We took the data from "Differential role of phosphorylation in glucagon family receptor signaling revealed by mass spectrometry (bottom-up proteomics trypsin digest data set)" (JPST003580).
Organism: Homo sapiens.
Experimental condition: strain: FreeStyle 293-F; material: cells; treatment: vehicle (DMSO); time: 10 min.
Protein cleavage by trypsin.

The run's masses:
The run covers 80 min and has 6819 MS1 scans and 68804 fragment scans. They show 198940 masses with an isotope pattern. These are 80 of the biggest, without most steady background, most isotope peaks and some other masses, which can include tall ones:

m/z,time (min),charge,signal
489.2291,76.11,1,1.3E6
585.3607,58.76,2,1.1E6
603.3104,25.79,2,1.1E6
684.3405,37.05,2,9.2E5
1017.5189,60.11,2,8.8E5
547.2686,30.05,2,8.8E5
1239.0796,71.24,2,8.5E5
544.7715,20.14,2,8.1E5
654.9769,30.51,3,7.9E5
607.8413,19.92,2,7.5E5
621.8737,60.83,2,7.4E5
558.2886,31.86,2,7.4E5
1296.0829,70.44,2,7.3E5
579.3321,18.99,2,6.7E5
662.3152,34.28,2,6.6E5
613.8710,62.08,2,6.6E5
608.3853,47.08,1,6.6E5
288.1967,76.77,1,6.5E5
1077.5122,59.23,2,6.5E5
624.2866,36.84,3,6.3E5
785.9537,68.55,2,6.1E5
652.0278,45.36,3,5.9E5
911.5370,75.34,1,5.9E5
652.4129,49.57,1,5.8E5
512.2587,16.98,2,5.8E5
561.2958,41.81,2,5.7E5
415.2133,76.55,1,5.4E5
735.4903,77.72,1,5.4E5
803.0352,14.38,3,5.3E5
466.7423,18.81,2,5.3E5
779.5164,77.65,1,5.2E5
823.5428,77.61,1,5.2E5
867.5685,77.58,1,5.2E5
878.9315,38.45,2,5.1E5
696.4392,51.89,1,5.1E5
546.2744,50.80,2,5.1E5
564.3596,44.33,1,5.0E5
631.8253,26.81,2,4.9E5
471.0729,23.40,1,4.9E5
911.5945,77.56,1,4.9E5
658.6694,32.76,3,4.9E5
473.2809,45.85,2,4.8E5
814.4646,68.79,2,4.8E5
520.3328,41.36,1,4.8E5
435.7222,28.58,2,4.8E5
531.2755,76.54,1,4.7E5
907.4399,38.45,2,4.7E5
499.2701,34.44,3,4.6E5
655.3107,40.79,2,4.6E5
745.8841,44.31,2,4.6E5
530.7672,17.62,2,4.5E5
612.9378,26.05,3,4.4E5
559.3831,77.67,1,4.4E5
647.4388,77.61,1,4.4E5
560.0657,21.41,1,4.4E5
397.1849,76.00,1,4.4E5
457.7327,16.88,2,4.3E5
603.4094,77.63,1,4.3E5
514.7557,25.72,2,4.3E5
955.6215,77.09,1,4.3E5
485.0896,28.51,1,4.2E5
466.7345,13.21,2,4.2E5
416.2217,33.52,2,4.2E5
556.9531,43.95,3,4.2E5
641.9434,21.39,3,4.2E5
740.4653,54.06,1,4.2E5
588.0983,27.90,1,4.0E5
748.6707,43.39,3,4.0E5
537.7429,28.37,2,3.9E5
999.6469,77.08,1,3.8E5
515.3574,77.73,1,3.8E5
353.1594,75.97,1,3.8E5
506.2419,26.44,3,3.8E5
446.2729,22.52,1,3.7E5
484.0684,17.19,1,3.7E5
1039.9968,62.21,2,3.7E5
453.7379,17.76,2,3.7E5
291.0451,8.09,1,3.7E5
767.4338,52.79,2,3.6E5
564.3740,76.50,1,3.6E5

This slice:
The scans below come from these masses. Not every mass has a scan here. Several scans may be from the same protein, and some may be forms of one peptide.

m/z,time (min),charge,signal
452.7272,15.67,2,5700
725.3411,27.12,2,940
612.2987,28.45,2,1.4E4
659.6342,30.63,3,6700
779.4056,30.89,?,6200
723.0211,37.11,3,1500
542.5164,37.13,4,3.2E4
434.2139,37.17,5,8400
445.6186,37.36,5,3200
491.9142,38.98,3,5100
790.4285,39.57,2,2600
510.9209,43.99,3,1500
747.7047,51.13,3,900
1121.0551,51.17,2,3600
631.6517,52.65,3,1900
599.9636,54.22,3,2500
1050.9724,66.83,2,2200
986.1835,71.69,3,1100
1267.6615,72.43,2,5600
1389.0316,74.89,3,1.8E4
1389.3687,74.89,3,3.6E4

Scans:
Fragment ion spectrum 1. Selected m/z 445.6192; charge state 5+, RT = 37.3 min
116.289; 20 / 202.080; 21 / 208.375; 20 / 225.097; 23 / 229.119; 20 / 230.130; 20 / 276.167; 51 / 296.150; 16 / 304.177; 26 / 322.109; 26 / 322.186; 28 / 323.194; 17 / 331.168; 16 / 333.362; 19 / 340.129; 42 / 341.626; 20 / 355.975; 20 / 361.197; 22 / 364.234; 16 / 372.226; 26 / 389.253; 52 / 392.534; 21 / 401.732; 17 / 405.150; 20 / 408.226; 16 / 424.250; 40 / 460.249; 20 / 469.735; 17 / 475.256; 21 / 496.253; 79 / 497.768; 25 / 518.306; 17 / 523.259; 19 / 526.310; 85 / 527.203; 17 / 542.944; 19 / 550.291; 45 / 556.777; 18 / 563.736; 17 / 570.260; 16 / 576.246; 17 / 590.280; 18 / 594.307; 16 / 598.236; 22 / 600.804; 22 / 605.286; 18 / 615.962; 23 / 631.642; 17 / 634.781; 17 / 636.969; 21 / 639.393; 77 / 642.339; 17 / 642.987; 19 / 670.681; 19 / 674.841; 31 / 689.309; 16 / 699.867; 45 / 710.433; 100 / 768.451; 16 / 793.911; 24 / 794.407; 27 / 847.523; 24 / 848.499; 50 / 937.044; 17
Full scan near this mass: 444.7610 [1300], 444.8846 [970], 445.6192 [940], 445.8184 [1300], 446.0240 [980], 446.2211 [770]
Proposed sequence: (+57.02)-SGVSDHWALDDHHALHLTR
Conf.: moderate, 70%
Other contenders: other - very weak, 30%
Peak annotations:
b2 202.08
y2 276.17
internal-HAL 322.19
internal-LHL 364.23
y3-NH3 372.23
y3 389.25
y7^2 424.25
y4 526.31
y9^2 550.29
y5 639.39
y12^2 699.87
y6 710.43

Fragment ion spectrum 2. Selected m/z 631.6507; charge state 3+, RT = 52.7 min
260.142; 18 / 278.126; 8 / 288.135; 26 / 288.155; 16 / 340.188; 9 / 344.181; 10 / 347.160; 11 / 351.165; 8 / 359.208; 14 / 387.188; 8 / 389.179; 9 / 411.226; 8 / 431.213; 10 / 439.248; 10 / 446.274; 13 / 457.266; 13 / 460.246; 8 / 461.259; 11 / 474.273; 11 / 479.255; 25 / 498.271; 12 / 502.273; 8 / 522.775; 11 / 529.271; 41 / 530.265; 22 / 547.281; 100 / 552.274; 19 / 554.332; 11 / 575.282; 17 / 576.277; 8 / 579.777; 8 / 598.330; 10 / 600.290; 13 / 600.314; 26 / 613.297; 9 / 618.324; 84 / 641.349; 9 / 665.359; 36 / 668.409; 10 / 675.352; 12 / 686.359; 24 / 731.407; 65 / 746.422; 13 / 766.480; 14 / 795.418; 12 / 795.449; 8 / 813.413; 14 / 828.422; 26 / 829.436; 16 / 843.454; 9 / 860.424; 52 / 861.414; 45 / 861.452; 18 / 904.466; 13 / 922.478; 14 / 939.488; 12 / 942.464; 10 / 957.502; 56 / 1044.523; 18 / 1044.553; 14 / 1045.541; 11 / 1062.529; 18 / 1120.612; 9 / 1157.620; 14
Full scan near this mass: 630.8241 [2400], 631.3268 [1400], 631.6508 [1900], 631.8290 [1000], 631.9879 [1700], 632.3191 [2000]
Proposed sequence: TWTLELSPELASM(+57.02)TTR
Conf.: very weak, 30%
Other contenders: TWTLELSPE(+57.02)LASMTTR - very weak, 10%; other - weak, 60%
Too few site-determining ions to place the modification firmly.
Peak annotations, taking the likeliest candidate:
a2 260.14
b2 288.14
y3-H2O 359.21
b3 389.18
a4 474.27
b4 502.27
y10^2 575.28
b5-H2O 613.30
b7-H2O 813.41
y9-H2O 1044.52
y9 1062.53

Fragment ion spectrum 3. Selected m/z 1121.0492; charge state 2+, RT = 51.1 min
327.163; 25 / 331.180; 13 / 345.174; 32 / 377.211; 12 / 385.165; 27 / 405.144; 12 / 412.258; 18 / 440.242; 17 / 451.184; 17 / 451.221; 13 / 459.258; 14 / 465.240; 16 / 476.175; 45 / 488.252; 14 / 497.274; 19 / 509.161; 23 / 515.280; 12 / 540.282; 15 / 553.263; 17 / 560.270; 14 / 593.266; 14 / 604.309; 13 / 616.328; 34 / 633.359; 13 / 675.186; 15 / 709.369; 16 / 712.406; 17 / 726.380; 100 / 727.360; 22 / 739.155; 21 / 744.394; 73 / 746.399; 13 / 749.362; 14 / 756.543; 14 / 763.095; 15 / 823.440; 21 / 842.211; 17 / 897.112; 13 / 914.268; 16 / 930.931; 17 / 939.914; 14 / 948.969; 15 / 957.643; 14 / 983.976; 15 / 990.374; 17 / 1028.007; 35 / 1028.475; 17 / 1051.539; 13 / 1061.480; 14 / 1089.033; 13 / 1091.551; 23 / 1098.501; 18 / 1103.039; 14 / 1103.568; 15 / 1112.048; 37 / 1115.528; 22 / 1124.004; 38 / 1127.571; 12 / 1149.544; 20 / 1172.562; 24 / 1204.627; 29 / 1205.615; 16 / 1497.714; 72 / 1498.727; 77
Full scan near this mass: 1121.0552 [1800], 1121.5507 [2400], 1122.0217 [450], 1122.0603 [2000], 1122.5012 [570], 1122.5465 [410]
Proposed sequence: SVASLGTQPDLGSALYQENYK
Conf.: strong, 85%
Other contenders: other - very weak, 15%
Peak annotations:
b4-H2O 327.16
b4 345.17
b5-H2O 440.24
b6-H2O 497.27
b6 515.28
y4 553.26
b7 616.33
b8-H2O 726.38
b8-NH3 727.36
b8 744.39
y13^2 749.36
b9-H2O 823.44
y17^2 948.97
y18-NH3^2 983.98
y19^2 1028.01
b11-H2O 1051.54
y9-NH3 1098.50
p-H2O^2 1112.05
y9 1115.53
y10 1172.56
y13 1497.71
y13 iso1 1498.73

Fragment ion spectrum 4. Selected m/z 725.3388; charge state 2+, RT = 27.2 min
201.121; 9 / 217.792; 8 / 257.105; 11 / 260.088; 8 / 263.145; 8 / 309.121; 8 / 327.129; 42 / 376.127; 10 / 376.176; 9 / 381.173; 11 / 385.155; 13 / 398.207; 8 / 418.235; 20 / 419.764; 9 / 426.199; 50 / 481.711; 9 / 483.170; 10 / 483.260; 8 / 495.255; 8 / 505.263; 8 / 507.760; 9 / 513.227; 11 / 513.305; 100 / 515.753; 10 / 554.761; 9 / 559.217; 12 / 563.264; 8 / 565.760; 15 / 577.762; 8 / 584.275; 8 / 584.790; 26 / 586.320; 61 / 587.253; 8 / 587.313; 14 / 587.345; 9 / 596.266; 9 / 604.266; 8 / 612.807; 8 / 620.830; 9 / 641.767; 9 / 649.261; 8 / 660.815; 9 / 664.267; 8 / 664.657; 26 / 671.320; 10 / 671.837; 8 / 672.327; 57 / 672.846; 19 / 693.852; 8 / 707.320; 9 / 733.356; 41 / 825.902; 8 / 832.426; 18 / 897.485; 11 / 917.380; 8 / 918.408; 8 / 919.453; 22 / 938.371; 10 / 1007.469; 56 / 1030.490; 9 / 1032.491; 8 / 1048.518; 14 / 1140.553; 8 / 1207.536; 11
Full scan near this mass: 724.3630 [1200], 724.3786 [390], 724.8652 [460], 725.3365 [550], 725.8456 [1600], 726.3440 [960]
Proposed sequence: ELC(+57.02)QSVM(+15.99)PAGVDK
Conf.: very strong, 99%
Peak annotations:
internal-C(+57.02)QS 376.13
b3-H2O 385.16
y4 418.24
y10-NH3^2 515.75
y6 586.32
y11^2 604.27
y12^2 660.82
y7 733.36
y8 832.43
y9 919.45
y10-NH3 1030.49
y11 1207.54

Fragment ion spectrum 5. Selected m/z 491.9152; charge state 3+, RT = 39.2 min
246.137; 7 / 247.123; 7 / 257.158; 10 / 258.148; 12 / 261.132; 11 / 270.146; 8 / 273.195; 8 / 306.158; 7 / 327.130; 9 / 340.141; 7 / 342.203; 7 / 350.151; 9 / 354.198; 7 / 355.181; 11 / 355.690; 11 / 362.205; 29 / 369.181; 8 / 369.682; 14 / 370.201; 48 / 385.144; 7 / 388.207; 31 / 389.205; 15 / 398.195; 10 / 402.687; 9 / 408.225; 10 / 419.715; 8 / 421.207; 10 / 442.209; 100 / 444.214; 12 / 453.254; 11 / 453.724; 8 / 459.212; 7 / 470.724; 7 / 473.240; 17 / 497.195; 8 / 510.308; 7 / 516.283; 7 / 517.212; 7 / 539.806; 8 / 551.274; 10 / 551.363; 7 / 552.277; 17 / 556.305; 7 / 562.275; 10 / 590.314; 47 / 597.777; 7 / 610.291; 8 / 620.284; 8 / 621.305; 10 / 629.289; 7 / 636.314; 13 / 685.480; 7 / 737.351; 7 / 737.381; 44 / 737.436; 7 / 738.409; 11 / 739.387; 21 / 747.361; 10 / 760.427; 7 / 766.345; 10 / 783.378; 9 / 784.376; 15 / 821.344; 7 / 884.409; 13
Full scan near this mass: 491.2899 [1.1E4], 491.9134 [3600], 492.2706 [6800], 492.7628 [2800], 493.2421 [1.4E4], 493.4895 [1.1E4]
Proposed sequence: HLHYWFVESQK
Conf.: very strong, 99%
Peak annotations:
y2-H2O 257.16
y2-NH3 258.15
y3 362.21
b5^2 369.18
b3-H2O 370.20
b3 388.21
y7-NH3^2 453.72
y4-H2O 473.24
b4 551.27
y5 590.31
b5 737.35
y6 737.38
b6 884.41

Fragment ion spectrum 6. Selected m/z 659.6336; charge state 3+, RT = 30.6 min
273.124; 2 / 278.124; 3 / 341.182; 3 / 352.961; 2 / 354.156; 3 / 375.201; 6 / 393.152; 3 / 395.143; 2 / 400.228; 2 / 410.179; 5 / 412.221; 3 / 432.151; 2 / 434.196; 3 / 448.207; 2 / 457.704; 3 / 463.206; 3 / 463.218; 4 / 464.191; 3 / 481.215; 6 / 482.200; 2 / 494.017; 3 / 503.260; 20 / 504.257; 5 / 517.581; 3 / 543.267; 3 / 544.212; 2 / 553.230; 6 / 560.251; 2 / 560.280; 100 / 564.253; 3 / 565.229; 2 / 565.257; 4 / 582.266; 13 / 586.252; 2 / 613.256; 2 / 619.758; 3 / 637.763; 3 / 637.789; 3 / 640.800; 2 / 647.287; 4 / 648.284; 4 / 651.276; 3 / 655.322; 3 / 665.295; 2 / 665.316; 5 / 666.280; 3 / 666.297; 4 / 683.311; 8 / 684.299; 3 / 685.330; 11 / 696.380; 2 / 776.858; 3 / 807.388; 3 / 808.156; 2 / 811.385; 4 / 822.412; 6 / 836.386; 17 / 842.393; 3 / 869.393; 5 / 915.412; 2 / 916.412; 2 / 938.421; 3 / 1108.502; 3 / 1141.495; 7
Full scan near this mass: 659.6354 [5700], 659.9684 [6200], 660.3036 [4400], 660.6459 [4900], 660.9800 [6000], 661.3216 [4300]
Proposed sequence: MMGKPLTSASDYEISAMSG with an M+1 precursor
Conf.: very weak, 25%
Other contenders: (+57.02)-SVQTPDPSHPYGFSNMR - very weak, 5%; other - moderate, 70%
The fragments do not clearly separate these candidates.
Peak annotations, taking the likeliest candidate:
b4 448.21
b11^2 560.25
y6 565.26

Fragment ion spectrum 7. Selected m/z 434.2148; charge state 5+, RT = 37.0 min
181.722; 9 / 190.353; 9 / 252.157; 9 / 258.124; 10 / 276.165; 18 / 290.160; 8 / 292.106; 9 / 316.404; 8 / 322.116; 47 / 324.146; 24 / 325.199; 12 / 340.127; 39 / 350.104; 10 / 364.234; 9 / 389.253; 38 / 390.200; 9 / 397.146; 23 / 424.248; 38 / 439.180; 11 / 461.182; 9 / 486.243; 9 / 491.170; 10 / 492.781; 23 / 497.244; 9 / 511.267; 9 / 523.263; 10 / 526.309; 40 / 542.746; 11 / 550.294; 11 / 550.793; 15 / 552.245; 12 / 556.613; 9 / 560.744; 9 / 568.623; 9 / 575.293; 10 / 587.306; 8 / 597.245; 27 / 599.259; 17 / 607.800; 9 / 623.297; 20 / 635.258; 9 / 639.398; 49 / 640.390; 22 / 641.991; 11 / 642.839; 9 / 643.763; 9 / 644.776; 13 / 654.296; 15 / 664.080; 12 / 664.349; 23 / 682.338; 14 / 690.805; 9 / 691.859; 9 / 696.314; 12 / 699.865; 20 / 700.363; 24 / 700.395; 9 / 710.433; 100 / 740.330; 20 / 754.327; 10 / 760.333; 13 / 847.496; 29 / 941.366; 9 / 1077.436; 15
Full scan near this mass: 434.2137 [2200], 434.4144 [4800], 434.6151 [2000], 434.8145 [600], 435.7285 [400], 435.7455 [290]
Proposed sequence: SGVSDHWALDDHHALHLTR
Conf.: very strong, 99%
Peak annotations:
y2 276.17
internal-SDH-H2O 322.12
internal-SDH 340.13
internal-LHL 364.23
y3 389.25
y7^2 424.25
y8^2 492.78
y4 526.31
y9^2 550.29
y9^2 iso1 550.79
y10^2 607.80
y5 639.40
y16^3 641.99
y11^2 664.35
y12^2 699.87
y12^2 iso1 700.36
y6 710.43
y7 847.50

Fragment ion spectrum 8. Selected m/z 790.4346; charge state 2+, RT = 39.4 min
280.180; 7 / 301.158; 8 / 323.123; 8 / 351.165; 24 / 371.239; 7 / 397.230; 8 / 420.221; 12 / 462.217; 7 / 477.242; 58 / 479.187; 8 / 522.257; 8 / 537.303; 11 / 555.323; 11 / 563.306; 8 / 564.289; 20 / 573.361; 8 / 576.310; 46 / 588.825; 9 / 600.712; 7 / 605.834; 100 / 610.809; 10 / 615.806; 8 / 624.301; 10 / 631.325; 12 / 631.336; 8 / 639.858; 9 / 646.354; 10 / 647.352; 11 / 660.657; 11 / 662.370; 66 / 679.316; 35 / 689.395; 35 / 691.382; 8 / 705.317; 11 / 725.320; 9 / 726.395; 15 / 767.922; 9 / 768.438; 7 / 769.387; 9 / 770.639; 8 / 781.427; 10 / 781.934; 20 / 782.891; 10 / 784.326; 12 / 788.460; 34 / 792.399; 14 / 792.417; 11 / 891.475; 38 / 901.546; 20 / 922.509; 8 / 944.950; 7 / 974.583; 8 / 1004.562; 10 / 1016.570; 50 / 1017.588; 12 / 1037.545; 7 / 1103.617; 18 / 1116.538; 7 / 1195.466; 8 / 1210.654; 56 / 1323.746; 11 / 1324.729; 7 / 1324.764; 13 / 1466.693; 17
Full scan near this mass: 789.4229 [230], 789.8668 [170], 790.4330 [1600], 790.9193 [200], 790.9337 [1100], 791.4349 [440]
Proposed sequence: no peptide assigned

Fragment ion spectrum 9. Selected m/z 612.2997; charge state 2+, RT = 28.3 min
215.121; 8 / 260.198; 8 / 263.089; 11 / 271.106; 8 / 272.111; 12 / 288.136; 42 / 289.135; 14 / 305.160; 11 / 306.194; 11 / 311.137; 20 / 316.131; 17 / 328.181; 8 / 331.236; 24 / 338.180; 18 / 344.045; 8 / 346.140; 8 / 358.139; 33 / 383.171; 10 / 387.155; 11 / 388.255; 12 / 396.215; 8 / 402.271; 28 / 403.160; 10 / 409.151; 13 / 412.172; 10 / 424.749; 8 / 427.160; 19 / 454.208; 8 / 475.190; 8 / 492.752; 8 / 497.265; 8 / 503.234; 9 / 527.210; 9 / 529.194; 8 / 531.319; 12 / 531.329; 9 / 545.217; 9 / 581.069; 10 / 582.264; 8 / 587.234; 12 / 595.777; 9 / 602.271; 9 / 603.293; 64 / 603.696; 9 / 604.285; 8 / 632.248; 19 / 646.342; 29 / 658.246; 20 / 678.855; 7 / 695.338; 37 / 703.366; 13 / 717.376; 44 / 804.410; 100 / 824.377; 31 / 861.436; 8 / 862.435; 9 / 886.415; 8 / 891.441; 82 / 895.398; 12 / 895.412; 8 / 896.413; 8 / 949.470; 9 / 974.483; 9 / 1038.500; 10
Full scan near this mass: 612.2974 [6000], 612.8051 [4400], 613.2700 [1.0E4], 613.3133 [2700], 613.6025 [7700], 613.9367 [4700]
Proposed sequence: not identified

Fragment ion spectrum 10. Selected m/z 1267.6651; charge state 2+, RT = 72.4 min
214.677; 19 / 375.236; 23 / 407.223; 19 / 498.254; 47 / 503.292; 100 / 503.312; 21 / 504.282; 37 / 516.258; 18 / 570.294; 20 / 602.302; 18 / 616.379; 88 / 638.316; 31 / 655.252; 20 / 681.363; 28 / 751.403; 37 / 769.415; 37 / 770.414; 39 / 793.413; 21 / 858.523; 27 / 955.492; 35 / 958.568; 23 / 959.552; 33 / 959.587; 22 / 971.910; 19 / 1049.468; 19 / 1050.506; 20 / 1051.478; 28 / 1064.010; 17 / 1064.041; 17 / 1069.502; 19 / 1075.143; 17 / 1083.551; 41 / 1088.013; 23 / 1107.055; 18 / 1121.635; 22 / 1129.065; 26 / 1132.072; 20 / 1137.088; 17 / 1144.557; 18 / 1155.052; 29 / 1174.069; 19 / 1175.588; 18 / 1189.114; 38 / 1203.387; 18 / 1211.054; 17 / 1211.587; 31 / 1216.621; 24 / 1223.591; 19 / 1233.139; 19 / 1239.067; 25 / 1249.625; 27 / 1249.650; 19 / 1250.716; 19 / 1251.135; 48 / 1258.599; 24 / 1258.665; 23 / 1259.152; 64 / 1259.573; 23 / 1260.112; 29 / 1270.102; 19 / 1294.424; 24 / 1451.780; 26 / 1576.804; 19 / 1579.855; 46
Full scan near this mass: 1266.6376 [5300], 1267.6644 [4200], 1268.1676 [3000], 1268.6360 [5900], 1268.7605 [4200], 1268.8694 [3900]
Proposed sequence: unassigned

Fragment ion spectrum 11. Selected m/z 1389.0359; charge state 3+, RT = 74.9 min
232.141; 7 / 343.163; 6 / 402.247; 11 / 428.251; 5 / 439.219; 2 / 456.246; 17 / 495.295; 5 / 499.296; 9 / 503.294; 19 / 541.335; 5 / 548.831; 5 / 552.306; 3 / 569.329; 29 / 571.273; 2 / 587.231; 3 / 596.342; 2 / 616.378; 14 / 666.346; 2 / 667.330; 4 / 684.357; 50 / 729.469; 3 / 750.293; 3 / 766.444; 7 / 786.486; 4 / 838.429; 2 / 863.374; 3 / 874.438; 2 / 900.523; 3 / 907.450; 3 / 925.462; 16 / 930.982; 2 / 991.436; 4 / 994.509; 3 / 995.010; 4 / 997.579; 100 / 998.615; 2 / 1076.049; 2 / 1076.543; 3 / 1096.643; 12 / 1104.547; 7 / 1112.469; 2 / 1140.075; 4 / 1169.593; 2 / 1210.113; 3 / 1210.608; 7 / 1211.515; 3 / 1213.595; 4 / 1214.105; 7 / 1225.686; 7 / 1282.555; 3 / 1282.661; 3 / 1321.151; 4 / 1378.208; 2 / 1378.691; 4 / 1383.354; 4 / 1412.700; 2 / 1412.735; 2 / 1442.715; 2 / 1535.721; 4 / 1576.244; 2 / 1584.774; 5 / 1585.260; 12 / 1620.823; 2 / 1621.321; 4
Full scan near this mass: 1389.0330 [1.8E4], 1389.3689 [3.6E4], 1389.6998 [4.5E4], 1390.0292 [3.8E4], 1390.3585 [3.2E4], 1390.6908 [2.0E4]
Proposed sequence: IDNLIDPGSPFLELSQFAGYQLYDNEEVPGGGIITGIGR
Conf.: very strong, 99%
Peak annotations:
y2 232.14
b3 343.16
y4 402.25
a4 428.25
b4-NH3 439.22
b4 456.25
internal-PGGGII 495.30
y11^2 499.30
y5 503.29
a5 541.34
y12^2 548.83
b5-NH3 552.31
b5 569.33
y6 616.38
b6-H2O 666.35
b6-NH3 667.33
b6 684.36
y7 729.47
y8 786.49
b8 838.43
y10 900.52
b9-H2O 907.45
b9 925.46
y19^2 994.51
y19^2 iso1 995.01
y11 997.58
y20^2 1076.05
y20^2 iso1 1076.54
y12 1096.64
y21^2 1104.55
y22^2 1140.08
b11 1169.59
y23^2 1213.60
y23^2 iso1 1214.11
y13 1225.69
b12 1282.66
y25^2 1321.15
p-NH3^3 1383.35
y30^2 1620.82
y30^2 iso1 1621.32

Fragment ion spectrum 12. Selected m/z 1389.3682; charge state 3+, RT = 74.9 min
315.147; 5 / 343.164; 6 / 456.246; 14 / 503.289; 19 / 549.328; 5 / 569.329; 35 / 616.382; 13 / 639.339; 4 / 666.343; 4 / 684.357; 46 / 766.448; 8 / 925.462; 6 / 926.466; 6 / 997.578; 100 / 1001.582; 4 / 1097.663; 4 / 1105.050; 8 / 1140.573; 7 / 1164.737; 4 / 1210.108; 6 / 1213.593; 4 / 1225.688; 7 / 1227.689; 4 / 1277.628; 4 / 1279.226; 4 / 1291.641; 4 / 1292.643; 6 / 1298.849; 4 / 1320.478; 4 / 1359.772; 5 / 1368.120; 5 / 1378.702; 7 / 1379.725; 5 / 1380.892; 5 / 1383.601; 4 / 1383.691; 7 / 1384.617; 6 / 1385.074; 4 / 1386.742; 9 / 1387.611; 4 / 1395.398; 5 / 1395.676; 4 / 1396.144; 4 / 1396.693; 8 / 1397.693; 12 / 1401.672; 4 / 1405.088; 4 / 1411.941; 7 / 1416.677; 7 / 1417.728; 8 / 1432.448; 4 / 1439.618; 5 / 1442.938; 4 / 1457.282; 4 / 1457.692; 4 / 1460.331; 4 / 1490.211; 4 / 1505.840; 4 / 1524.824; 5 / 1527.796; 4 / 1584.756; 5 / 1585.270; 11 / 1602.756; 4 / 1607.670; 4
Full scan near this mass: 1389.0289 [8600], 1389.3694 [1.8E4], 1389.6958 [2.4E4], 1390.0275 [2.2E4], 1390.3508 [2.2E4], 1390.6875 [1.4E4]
Proposed sequence: IDNLIDPGSPFLELSQFAGYQLYDNEEVPGGGIITGIGR with an M+1 precursor
Conf.: strong, 85%
Other contenders: other - very weak, 15%
Peak annotations:
b3 343.16
b4 456.25
y5 503.29
b5 569.33
y6 616.38
b6-H2O 666.34
b6 684.36
b9 925.46
b9 iso1 926.47
y11 997.58
y23^2 1213.59
y13 1225.69
y24^2 1277.63

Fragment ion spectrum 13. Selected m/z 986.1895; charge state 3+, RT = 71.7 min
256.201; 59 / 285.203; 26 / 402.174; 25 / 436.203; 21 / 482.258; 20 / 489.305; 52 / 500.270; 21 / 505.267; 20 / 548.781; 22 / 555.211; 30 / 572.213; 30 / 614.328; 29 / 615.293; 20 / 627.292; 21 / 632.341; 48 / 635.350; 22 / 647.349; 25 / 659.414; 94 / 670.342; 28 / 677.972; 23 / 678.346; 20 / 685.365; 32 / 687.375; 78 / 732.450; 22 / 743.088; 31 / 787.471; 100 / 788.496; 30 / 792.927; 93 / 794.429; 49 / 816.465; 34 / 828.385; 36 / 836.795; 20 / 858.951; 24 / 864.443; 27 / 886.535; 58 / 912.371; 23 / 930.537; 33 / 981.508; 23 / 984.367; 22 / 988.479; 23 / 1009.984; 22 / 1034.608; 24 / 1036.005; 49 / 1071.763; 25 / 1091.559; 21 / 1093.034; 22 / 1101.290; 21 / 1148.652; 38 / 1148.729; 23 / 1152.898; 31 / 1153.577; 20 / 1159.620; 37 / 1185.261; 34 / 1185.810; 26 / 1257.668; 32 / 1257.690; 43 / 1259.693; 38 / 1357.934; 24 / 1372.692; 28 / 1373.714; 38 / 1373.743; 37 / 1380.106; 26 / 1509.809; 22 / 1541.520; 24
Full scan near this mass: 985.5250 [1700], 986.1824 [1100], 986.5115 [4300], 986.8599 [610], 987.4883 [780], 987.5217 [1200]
Proposed sequence: (+57.02)-LLGFGSALLDNVDPNPENFVGAGIIQTK
Conf.: very weak, 25%
Other contenders: other - moderate, 75%
Peak annotations:
a2 256.20
y4 489.31
b6-H2O 614.33
b6 632.34
y6 659.41
b7-H2O 685.37
y13^2 687.38
y8 787.47
y15^2 792.93
b8 816.47
y9 886.54
b12 1257.69
y13 1373.74

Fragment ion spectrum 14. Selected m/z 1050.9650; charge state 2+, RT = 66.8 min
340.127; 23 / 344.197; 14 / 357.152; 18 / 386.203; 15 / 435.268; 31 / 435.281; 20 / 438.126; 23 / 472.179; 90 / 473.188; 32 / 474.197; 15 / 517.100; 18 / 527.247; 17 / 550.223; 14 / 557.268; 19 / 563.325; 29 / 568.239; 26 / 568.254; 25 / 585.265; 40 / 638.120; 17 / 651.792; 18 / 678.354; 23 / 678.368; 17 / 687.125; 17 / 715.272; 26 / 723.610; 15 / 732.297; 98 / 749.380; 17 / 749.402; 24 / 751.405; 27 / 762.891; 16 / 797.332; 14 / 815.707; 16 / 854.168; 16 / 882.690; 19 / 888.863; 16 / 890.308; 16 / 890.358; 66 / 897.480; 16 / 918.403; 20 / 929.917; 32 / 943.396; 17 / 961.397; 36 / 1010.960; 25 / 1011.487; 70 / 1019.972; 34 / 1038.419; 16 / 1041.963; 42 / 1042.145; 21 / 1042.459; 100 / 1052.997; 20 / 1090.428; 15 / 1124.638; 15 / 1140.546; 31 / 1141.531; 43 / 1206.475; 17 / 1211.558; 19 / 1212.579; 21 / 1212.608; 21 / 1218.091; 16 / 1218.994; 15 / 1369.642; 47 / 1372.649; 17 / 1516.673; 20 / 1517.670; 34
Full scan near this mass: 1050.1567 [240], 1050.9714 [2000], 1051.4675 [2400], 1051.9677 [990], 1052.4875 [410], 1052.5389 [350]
Proposed sequence: (+57.02)-GQNDLM(+15.99)GTAEDFADQFLR
Conf.: moderate, 75%
Other contenders: other - very weak, 25%
Peak annotations:
b3-NH3 340.13
b3 357.15
y3 435.27
b4 472.18
a5 557.27
y4 563.33
b5-NH3 568.24
b5 585.27
y5 678.35
b6-NH3 715.27
b6 732.30
y6 749.40
b8 890.36
y16^2 929.92
b9-H2O 943.40
b9 961.40
y8 1011.49
p-H2O^2 1041.96
p-NH3^2 1042.46
b10 1090.43
y9 1140.55
y10 1211.56
y12 1369.64
y13 1516.67
y13 iso1 1517.67

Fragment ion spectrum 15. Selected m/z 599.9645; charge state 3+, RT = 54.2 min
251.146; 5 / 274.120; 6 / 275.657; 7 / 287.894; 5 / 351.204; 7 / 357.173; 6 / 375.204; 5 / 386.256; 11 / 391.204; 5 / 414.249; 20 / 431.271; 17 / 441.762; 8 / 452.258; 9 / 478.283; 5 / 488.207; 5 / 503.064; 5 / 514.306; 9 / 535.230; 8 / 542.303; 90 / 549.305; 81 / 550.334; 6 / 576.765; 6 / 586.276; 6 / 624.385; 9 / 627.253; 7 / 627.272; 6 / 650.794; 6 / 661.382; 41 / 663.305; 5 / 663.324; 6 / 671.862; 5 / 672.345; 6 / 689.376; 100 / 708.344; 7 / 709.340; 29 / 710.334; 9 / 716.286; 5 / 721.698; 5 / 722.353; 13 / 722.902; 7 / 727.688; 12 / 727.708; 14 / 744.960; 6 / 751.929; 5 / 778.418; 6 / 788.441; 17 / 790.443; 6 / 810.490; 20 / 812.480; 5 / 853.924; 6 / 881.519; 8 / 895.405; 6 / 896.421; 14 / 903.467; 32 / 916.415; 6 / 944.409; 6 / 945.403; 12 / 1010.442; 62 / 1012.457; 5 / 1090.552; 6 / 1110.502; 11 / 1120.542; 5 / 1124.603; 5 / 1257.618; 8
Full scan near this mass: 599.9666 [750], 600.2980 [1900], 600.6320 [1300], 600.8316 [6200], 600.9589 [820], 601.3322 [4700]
Proposed sequence: (+57.02)-RSIQFVDWC(+57.02)PTGFK
Conf.: moderate, 70%
Other contenders: other - very weak, 30%
Peak annotations:
y3 351.20
internal-QFV 375.20
a3 386.26
b3 414.25
y4 452.26
b4 542.30
y5 549.31
a5 661.38
b5-NH3 672.35
b5 689.38
y6 709.34
b6 788.44
y7 895.41
b7 903.47
y8 1010.44

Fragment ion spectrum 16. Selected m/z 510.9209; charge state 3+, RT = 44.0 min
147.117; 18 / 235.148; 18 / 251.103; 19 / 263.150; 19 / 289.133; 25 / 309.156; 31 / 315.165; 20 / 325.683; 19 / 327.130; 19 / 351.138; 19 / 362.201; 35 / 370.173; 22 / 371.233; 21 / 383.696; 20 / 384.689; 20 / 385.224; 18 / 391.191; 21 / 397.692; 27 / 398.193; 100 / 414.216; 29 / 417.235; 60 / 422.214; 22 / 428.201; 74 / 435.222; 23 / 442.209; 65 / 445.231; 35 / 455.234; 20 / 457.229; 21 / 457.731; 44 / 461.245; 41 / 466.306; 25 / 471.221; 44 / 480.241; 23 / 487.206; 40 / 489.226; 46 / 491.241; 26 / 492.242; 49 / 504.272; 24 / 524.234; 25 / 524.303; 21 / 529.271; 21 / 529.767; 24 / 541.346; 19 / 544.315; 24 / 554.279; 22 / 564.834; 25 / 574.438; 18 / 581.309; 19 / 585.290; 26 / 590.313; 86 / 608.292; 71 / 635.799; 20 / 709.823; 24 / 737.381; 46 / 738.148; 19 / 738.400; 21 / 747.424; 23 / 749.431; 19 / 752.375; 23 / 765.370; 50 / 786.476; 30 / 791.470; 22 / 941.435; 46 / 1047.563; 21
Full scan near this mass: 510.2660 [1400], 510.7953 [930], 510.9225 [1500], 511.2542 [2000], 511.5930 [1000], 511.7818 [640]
Proposed sequence: (+57.02)-HLHYWFVESQK
Conf.: very weak, 35%
Other contenders: HLH(+57.02)YWFVESQK - very weak, 20%; H(+57.02)LHYWFVESQK - very weak, 15%; other - very weak, 30%
Too few site-determining ions to place the modification firmly.
Peak annotations, taking the likeliest candidate:
y3 362.20
b5^2 397.69
internal-LHY 414.22
a3 417.24
b3 445.23
b6^2 471.22
internal-HYW 487.21
y4 491.24
b8^2 585.29
y5 590.31
b4 608.29
y6 737.38
b6 941.44

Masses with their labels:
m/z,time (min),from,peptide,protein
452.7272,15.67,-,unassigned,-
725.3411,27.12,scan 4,ELC(+57.02)QSVM(+15.99)PAGVDK,NUP205
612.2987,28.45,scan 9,unassigned,-
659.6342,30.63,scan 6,MMGKPLTSASDYEISAMSG with an M+1 precursor (only a guess),-
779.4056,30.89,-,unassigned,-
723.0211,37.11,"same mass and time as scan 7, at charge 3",SGVSDHWALDDHHALHLTR,MCCC2
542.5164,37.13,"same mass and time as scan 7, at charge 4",SGVSDHWALDDHHALHLTR,MCCC2
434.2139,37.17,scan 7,SGVSDHWALDDHHALHLTR,MCCC2
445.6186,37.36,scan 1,(+57.02)-SGVSDHWALDDHHALHLTR (uncertain),"MCCC2, if the peptide is right"
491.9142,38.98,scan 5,HLHYWFVESQK,CTSA
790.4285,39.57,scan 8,unassigned,-
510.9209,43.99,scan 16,(+57.02)-HLHYWFVESQK (only a guess),"CTSA, if the peptide is right"
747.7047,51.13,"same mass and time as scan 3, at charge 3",SVASLGTQPDLGSALYQENYK,MCCC2
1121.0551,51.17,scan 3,SVASLGTQPDLGSALYQENYK,MCCC2
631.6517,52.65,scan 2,TWTLELSPELASM(+57.02)TTR (only a guess),"NUP205, if the peptide is right"
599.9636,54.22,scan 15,(+57.02)-RSIQFVDWC(+57.02)PTGFK (uncertain),"TUBA1B (or a close relative), if the peptide is right"
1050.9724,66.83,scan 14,(+57.02)-GQNDLM(+15.99)GTAEDFADQFLR (uncertain),"SURF4, if the peptide is right"
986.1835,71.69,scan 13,(+57.02)-LLGFGSALLDNVDPNPENFVGAGIIQTK (only a guess),"AP2A1, if the peptide is right"
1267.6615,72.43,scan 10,unassigned,-
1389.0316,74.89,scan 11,IDNLIDPGSPFLELSQFAGYQLYDNEEVPGGGIITGIGR,MCCC2
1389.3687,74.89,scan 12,IDNLIDPGSPFLELSQFAGYQLYDNEEVPGGGIITGIGR with an M+1 precursor,MCCC2

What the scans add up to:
- Scans 3, 7, 11 and 12: 3 peptides of Methylcrotonoyl-CoA carboxylase beta chain, mitochondrial (MCCC2, Q9HCC0). These scans cover residues 27-47, 87-125 and 270-288 of its 563 residues. Scan 1 may belong here too.